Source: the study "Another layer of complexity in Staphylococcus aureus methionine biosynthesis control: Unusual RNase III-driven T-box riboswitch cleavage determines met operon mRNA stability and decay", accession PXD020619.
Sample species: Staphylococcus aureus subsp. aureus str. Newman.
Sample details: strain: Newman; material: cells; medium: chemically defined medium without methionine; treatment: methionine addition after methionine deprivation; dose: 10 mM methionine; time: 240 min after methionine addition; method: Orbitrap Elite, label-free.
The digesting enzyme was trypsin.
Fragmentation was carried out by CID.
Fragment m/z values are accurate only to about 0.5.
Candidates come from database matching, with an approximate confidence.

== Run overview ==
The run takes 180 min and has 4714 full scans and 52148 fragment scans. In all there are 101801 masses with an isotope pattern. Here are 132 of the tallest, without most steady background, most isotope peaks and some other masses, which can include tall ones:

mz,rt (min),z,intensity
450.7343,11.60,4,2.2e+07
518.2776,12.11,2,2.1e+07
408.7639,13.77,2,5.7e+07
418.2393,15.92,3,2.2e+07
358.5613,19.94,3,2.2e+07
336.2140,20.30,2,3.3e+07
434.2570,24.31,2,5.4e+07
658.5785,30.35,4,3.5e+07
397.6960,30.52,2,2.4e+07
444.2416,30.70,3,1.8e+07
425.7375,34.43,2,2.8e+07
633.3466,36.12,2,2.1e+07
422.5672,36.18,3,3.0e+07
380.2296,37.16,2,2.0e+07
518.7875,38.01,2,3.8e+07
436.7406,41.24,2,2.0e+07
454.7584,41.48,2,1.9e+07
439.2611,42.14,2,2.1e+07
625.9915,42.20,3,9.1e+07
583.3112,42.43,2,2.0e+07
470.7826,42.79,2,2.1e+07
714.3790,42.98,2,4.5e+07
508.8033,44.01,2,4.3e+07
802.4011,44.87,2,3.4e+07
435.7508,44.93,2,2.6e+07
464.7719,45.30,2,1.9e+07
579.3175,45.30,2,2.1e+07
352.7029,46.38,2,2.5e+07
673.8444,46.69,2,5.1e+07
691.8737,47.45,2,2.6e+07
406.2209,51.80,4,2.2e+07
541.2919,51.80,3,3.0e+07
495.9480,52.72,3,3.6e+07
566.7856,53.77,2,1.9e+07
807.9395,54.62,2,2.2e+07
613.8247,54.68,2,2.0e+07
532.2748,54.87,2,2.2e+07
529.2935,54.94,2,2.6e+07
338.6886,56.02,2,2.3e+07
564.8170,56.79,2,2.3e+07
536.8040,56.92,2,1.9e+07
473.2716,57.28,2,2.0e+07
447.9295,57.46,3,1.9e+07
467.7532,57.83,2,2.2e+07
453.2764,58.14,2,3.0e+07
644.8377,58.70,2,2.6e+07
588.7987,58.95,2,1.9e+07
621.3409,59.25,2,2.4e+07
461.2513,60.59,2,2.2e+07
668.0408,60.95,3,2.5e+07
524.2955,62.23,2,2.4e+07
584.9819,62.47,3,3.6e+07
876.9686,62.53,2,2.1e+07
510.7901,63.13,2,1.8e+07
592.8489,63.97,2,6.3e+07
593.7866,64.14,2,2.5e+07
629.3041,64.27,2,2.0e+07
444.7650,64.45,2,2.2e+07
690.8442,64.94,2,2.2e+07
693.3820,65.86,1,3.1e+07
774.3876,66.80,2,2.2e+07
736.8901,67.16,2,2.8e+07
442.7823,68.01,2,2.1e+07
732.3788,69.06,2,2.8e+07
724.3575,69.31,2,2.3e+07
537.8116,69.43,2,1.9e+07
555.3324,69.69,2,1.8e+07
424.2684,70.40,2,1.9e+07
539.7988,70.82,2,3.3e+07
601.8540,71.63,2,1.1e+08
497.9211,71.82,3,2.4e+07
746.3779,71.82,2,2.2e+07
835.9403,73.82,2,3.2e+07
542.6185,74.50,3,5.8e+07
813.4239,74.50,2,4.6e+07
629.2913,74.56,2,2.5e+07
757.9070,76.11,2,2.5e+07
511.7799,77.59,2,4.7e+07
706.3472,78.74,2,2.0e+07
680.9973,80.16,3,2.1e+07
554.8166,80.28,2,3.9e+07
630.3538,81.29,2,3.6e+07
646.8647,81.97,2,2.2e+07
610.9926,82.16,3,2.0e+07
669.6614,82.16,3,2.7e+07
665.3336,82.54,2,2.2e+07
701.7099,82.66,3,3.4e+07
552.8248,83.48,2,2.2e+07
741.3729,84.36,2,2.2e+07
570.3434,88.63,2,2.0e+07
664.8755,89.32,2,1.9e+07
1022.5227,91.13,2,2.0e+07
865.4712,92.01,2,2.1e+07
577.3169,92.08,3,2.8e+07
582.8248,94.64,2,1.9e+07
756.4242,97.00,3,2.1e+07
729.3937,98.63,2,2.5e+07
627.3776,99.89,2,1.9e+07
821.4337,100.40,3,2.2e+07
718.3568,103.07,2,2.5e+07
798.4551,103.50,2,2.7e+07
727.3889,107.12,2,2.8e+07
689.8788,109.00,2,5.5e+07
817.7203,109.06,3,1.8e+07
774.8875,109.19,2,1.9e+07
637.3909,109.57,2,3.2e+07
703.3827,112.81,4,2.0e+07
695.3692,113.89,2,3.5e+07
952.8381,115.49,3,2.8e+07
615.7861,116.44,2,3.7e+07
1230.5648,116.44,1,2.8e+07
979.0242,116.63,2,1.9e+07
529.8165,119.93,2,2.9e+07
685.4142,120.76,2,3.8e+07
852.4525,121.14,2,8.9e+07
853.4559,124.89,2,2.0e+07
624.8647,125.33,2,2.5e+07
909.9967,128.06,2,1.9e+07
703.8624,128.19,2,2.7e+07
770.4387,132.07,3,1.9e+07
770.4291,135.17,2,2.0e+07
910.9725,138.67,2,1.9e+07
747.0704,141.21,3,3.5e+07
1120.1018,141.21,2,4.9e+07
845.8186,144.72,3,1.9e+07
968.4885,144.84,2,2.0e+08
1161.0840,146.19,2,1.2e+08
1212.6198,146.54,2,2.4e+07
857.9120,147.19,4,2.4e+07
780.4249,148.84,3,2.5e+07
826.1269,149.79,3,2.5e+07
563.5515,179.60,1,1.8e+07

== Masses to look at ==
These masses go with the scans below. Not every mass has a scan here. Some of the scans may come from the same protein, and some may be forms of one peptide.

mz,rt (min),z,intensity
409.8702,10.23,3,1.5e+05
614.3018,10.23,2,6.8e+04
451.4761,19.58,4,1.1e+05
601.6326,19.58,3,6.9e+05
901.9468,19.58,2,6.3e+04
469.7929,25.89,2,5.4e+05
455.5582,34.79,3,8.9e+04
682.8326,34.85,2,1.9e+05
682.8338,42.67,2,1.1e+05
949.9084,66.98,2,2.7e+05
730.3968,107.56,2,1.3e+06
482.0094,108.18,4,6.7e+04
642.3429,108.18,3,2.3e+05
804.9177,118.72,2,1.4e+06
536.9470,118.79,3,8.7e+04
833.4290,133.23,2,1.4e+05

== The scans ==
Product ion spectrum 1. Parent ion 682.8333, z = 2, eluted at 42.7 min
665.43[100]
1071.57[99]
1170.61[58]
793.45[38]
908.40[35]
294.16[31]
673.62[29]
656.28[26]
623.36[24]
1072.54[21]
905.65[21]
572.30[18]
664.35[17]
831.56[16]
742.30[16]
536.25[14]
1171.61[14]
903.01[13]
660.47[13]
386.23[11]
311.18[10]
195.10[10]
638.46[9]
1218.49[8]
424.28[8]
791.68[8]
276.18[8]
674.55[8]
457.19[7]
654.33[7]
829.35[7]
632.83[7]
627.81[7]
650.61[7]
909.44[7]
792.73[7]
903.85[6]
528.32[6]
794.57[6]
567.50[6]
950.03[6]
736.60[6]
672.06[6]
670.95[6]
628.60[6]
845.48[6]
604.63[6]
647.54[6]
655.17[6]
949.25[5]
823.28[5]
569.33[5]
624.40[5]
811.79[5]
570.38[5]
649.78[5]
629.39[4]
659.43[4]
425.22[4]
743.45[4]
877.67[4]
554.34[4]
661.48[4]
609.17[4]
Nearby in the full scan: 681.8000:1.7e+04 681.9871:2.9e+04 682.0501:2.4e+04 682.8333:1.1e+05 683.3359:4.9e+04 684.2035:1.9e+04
Fragment ions:
mz,ion
195.10,b(2)
294.16,y(2) or b(3)
457.19,b(4)
536.25,y(5)
554.34,b(5)-H2O
572.30,b(5)
623.36,y(6)
624.40,y(6)+i
654.33,y(12)^2
673.62,parent-H2O^2
742.30,b(7)
743.45,b(7)+i
793.45,y(8)
794.57,y(8)+i
829.35,b(8)
908.40,y(9)
909.44,y(9)+i
1071.57,y(10)
1072.54,y(10)+i
1170.61,y(11)
1171.61,y(11)+i
1218.49,b(12)
Sequence: GHVYN[+0.9840]GISGGQFK (firm)

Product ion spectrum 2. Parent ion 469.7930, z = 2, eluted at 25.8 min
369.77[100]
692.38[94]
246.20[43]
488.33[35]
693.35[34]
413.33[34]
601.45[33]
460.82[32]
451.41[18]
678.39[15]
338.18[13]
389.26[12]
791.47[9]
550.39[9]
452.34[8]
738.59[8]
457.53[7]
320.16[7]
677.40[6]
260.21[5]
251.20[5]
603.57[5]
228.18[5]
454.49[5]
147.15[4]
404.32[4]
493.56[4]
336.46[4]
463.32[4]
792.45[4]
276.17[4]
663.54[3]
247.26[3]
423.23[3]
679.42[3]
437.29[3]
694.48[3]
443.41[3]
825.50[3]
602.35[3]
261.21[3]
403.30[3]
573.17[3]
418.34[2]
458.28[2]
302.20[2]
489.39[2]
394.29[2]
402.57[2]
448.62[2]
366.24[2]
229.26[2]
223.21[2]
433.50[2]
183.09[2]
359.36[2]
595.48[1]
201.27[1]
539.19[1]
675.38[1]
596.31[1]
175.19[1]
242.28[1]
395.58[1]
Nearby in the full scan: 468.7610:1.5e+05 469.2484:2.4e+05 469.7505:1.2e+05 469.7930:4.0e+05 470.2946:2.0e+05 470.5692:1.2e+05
Fragment ions:
mz,ion
175.19,y(1)
276.17,y(2)
320.16,b(3)-H2O
338.18,b(3)
369.77,y(6)^2
389.26,y(3)
413.33,y(7)^2
451.41,b(4)
460.82,parent-H2O^2
488.33,y(4)
489.39,y(4)+i
550.39,b(5)
601.45,y(5)
602.35,y(5)+i
663.54,b(6)
738.59,y(6)
825.50,y(7)
Sequence: ISHLVLTR (tentative); alternatively ISHIVLTR (tentative)

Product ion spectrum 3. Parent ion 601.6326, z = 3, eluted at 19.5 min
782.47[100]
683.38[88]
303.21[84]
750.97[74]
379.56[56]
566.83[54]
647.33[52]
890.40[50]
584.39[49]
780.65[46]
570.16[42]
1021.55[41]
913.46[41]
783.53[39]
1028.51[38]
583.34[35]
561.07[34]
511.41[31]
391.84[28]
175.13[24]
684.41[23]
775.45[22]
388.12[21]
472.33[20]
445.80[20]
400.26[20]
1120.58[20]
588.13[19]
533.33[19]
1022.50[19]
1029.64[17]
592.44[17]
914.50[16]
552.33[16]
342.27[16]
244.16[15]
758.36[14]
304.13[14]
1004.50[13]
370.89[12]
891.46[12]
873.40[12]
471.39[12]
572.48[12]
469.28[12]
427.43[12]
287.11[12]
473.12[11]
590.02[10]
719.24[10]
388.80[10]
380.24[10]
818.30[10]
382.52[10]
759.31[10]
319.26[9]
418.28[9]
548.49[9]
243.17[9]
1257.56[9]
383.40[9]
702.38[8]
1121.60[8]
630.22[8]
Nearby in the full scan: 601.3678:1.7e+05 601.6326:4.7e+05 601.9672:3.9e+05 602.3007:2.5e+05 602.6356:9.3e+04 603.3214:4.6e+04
Fragment ions:
mz,ion
175.13,y(1)
244.16,b(2)
303.21,y(2)
342.27,b(6)^2
391.84,b(7)^2
400.26,y(3)-H2O
418.28,y(3)
445.80,y(7)^2 or y(11)^3
469.28,b(4)
511.41,y(8)^2
533.33,y(4)
561.07,y(9)^2
630.22,y(5)-NH3
647.33,y(5)
683.38,b(6)
684.41,b(6)+i
750.97,b(13)^2
758.36,y(6)-NH3
775.45,y(6)
780.65,y(13)^2
782.47,b(7)
783.53,b(7)+i
873.40,y(7)-NH3
890.40,y(7)
891.46,y(7)+i
913.46,b(8)
914.50,b(8)+i
1021.55,y(8)
1022.50,y(8)+i
1028.51,b(9)
1029.64,b(9)+i
1120.58,y(9)
1121.60,y(9)+i
Sequence: SRPQTIVMDQNDDKR (firm)

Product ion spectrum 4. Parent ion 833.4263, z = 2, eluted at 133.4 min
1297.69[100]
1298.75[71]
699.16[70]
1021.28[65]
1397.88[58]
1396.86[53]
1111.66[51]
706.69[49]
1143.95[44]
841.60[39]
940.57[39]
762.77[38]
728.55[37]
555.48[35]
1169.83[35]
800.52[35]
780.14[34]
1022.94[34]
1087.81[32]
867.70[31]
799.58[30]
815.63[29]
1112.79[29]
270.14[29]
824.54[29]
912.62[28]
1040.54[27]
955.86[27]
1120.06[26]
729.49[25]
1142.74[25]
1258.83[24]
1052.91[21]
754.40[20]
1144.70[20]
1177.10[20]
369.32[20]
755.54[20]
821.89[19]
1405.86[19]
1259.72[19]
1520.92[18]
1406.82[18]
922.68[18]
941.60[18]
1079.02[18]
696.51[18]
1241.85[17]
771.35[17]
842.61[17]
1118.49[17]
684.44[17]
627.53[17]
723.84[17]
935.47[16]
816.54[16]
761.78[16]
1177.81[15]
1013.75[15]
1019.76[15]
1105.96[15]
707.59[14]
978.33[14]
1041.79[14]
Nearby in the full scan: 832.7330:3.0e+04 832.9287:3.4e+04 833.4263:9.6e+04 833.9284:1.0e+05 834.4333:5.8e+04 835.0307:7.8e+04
Fragment ions:
mz,ion
270.14,b(2)
369.32,b(3)
555.48,y(4)
684.44,y(5)
699.16,y(12)^2
754.40,b(7)
799.58,y(6)
824.54,parent-H2O^2
867.70,b(8)
912.62,y(7)
1040.54,y(8)
1111.66,b(10)
1112.79,b(10)+i
1169.83,y(9)
1241.85,b(11)-NH3
1258.83,b(11)
1259.72,b(11)+i
1297.69,y(11)
1298.75,y(11)+i
1396.86,y(12)
1397.88,y(12)+i
1405.86,b(12)
1406.82,b(12)+i
Sequence: [+57.0215]-VLVGAEQLDEFFNK (fair)

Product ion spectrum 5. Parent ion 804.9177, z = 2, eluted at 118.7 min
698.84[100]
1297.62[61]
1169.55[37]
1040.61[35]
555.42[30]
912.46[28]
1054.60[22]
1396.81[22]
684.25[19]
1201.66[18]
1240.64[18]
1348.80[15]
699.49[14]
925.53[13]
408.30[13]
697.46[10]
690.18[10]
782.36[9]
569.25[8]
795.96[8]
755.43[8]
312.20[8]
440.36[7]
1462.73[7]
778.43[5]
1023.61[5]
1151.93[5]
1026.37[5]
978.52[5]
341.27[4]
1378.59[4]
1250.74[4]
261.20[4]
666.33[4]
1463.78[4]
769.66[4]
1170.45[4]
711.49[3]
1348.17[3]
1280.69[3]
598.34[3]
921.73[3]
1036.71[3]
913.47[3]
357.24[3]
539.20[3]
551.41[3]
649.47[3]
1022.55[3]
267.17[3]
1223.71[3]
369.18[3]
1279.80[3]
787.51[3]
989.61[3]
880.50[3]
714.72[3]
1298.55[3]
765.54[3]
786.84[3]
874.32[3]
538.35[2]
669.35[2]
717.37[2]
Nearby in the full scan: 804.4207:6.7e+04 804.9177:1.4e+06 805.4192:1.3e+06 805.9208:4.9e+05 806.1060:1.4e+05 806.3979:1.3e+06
Fragment ions:
mz,ion
261.20,y(2)
312.20,b(3)
341.27,a(4)
369.18,b(4)
408.30,y(3)
440.36,b(5)
538.35,y(4)-NH3
551.41,b(6)-H2O
555.42,y(4)
569.25,b(6)
649.47,y(11)^2
666.33,y(5)-H2O
684.25,y(5)
690.18,y(12)-H2O^2
697.46,b(7)
698.84,y(12)^2
755.43,y(13)^2
782.36,y(6)-NH3
795.96,parent-H2O^2
912.46,y(7)
913.47,y(7)+i
925.53,b(9)
1022.55,y(8)-H2O
1023.61,y(8)-NH3
1036.71,b(10)-H2O
1040.61,y(8)
1054.60,b(10)
1169.55,y(9)
1170.45,y(9)+i
1201.66,b(11)
1240.64,y(10)
1280.69,y(11)-NH3
1297.62,y(11)
1298.55,y(11)+i
1348.80,b(12)
1396.81,y(12)
1462.73,b(13)
1463.78,b(13)+i
Sequence: VLVGAEQLDEFFNK (firm)

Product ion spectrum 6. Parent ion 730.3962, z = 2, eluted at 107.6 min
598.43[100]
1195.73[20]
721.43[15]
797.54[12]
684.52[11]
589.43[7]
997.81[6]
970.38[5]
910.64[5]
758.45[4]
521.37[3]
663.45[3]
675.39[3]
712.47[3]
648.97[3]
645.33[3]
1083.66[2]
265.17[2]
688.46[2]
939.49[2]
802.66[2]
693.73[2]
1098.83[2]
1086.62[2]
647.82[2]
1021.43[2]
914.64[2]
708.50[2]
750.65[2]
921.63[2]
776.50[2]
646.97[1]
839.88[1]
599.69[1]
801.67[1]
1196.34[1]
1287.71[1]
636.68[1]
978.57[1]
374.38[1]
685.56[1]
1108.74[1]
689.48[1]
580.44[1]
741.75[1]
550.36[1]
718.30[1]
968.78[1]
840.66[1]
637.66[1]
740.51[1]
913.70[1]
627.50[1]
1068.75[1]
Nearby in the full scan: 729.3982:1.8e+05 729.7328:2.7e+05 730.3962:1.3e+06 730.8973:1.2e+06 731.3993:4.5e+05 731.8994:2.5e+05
Fragment ions:
mz,ion
265.17,b(2)
521.37,y(4)
589.43,y(10)-H2O^2
598.43,y(10)^2
645.33,b(6)-H2O
648.97,y(11)^2
663.45,b(6)
684.52,y(5)
685.56,y(5)+i
721.43,parent-H2O^2
758.45,b(7)-H2O
776.50,b(7)
797.54,y(6)
910.64,y(7)
939.49,b(8)
997.81,y(8)
1098.83,y(9)
1195.73,y(10)
Sequence: YTPTSILYFNLK (firm)

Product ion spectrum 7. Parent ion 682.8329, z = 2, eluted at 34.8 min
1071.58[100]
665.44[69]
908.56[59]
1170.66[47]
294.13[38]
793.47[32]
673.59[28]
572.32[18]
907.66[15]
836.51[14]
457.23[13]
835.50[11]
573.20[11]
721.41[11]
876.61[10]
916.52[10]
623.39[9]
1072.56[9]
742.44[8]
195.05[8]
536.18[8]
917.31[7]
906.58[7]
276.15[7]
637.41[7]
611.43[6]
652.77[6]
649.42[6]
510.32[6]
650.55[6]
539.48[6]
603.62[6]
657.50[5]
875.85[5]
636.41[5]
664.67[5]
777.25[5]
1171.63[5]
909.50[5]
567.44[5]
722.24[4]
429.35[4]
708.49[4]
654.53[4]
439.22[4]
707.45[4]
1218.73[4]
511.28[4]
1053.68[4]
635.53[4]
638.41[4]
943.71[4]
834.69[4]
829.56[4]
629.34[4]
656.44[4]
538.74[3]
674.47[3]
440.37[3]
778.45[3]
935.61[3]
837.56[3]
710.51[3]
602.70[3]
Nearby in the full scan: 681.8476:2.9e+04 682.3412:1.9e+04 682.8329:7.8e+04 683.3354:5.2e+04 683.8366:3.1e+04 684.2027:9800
The same precursor as scan 1, but 8 min earlier. Recurring here: scan 1's b(8), b(12), y(6), y(8), y(9), y(10), y(11) and y(12)^2.
Fragment ions:
mz,ion
195.05,b(2)
294.13,b(3) or y(2)
429.35,a(4)
439.22,b(4)-H2O
457.23,b(4)
572.32,b(5)
611.43,b(6)-H2O
623.39,y(6)
629.34,b(6)
654.53,y(12)^2
742.44,b(7)
793.47,y(8)
829.56,b(8)
908.56,y(9)
909.50,y(9)+i
1071.58,y(10)
1072.56,y(10)+i
1170.66,y(11)
1171.63,y(11)+i
1218.73,b(12)
Sequence: GHVYN[+0.9840]GISGGQFK (firm)

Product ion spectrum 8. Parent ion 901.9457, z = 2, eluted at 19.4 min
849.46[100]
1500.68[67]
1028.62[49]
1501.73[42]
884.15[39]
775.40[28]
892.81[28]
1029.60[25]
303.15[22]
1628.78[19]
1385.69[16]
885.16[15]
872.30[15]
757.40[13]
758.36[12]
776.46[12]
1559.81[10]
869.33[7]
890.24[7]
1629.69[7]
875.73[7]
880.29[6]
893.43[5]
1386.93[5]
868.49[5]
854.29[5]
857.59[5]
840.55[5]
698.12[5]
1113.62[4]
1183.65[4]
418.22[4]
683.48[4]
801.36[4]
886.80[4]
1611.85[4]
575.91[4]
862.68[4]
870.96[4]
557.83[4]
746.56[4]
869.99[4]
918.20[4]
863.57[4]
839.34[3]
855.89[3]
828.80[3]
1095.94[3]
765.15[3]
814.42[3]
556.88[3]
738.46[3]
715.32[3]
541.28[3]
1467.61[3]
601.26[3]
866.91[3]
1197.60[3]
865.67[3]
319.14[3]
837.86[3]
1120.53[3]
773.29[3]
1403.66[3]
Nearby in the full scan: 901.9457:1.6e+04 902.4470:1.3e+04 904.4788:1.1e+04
Same neutral mass as scan 3, in a different charge state and at about the same time. The peaks in common include scan 3's b(6), b(9), y(2), y(3), y(6) and y(9).
Fragment ions:
mz,ion
303.15,y(2)
418.22,y(3)
683.48,b(6)
757.40,y(6)-H2O
775.40,y(6)
776.46,y(6)+i
849.46,y(14)-H2O^2
872.30,y(7)-H2O
892.81,parent-H2O^2
1028.62,b(9)
1029.60,b(9)+i
1120.53,y(9)
1385.69,b(12)
1500.68,b(13)
1501.73,b(13)+i
1559.81,y(13)
1611.85,b(14)-NH3
1628.78,b(14)
1629.69,b(14)+i
Sequence: SRPQTIVMDQNDDKR (firm)

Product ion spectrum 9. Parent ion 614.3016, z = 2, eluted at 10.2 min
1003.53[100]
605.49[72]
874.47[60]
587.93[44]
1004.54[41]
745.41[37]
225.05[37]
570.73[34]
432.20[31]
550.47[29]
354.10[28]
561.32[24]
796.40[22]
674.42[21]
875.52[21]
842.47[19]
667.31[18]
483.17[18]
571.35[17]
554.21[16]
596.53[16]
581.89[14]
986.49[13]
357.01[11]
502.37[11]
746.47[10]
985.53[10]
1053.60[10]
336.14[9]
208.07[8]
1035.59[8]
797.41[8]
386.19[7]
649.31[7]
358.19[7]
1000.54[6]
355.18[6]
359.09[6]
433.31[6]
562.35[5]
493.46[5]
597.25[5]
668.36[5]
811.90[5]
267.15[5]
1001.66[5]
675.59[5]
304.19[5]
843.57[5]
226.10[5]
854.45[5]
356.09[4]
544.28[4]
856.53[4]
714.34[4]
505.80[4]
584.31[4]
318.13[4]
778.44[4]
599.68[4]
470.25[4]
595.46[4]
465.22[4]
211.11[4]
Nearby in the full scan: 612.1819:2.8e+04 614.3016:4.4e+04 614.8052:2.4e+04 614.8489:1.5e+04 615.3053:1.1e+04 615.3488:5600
Fragment ions:
mz,ion
208.07,b(2)-NH3
225.05,b(2)
304.19,y(2)
336.14,b(3)-H2O
354.10,b(3)
355.18,b(3)+i
432.20,y(3)
433.31,y(3)+i
465.22,b(4)-H2O
483.17,b(4)
502.37,y(8)^2
544.28,y(4)-NH3
554.21,b(5)
561.32,y(4)
562.35,y(4)+i
570.73,y(9)^2
605.49,parent-H2O^2
649.31,b(6)-H2O
667.31,b(6)
668.36,b(6)+i
674.42,y(5)
675.59,y(5)+i
745.41,y(6)
746.47,y(6)+i
778.44,b(7)-H2O
796.40,b(7)
797.41,b(7)+i
856.53,y(7)-H2O
874.47,y(7)
875.52,y(7)+i
985.53,y(8)-H2O
986.49,y(8)-NH3
1003.53,y(8)
1004.54,y(8)+i
1035.59,b(9)-H2O
1053.60,b(9)
Sequence: SHEEALEKER (firm)

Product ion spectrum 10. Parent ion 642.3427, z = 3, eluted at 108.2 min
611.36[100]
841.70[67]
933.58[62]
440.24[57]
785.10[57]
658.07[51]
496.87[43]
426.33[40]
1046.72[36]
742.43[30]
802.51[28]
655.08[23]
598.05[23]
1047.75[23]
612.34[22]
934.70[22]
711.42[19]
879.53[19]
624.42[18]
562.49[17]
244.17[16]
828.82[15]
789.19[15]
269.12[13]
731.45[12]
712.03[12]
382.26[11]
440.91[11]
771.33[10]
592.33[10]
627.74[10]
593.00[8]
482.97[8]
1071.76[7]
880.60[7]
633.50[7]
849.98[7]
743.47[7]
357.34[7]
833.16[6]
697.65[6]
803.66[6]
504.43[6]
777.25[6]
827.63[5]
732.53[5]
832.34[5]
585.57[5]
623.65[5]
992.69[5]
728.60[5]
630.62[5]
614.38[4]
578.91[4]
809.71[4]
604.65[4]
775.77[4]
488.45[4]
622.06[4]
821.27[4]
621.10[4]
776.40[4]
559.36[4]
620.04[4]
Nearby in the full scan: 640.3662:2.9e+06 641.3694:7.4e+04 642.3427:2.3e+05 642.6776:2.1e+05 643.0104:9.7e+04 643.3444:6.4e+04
Fragment ions:
mz,ion
244.17,y(2)
357.34,y(3)
440.24,b(7)^2
496.87,b(8)^2
504.43,y(4)
562.49,b(9)^2
592.33,y(10)^2
598.05,b(10)^2
611.36,b(5)
612.34,b(5)+i
655.08,b(11)^2
658.07,y(11)^2
711.42,b(12)^2
731.45,y(6)
732.53,y(6)+i
742.43,b(6)
743.47,b(6)+i
785.10,b(13)^2
802.51,y(7)
803.66,y(7)+i
828.82,y(14)^2
841.70,b(14)^2
879.53,b(7)
880.60,b(7)+i
933.58,y(8)
934.70,y(8)+i
992.69,b(8)
1046.72,y(9)
1047.75,y(9)+i
Sequence: IRPEDMHIMANIFLPK (firm)

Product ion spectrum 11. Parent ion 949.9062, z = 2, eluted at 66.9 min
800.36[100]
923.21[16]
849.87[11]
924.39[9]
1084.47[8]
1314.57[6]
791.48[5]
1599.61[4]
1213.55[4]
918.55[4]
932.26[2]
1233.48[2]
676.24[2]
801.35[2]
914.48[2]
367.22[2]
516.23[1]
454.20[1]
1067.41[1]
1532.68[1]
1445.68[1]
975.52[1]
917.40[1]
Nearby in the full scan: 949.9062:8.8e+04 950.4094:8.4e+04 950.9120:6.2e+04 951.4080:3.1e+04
Fragment ions: none made
Sequence: none found

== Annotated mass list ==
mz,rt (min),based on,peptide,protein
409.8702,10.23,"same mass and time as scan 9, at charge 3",SHEEALEKER,NERD domain-containing protein (A0A0H3K8W5)
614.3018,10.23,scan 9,SHEEALEKER,NERD domain-containing protein (A0A0H3K8W5)
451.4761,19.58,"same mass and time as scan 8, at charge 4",SRPQTIVMDQNDDKR,NERD domain-containing protein (A0A0H3K8W5)
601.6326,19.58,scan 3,SRPQTIVMDQNDDKR,NERD domain-containing protein (A0A0H3K8W5)
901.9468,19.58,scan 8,SRPQTIVMDQNDDKR,NERD domain-containing protein (A0A0H3K8W5)
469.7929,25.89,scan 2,ISHLVLTR (I or L uncertain),NERD domain-containing protein (A0A0H3K8W5)
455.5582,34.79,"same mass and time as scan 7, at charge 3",GHVYN[+0.9840]GISGGQFK,NERD domain-containing protein (A0A0H3K8W5)
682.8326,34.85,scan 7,GHVYN[+0.9840]GISGGQFK,NERD domain-containing protein (A0A0H3K8W5)
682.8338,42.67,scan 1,GHVYN[+0.9840]GISGGQFK,NERD domain-containing protein (A0A0H3K8W5)
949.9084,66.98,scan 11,unlabelled,-
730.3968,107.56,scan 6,YTPTSILYFNLK,NERD domain-containing protein (A0A0H3K8W5)
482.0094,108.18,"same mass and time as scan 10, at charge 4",IRPEDMHIMANIFLPK,NERD domain-containing protein (A0A0H3K8W5)
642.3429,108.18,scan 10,IRPEDMHIMANIFLPK,NERD domain-containing protein (A0A0H3K8W5)
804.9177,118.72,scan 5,VLVGAEQLDEFFNK,NERD domain-containing protein (A0A0H3K8W5)
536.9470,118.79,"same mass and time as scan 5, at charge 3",VLVGAEQLDEFFNK,NERD domain-containing protein (A0A0H3K8W5)
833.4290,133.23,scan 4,[+57.0215]-VLVGAEQLDEFFNK (uncertain),"NERD domain-containing protein (A0A0H3K8W5), if the peptide is right"

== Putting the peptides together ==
- Scans 1, 2, 3, 5, 6, 7, 8, 9 and 10: 7 peptides of NERD domain-containing protein (NWMN_1679, A0A0H3K8W5). These scans cover residues 53-62, 119-134, 143-150, 163-175, 192-206, 235-246 and 264-277 of its 302 residues. Scan 4 may belong here too.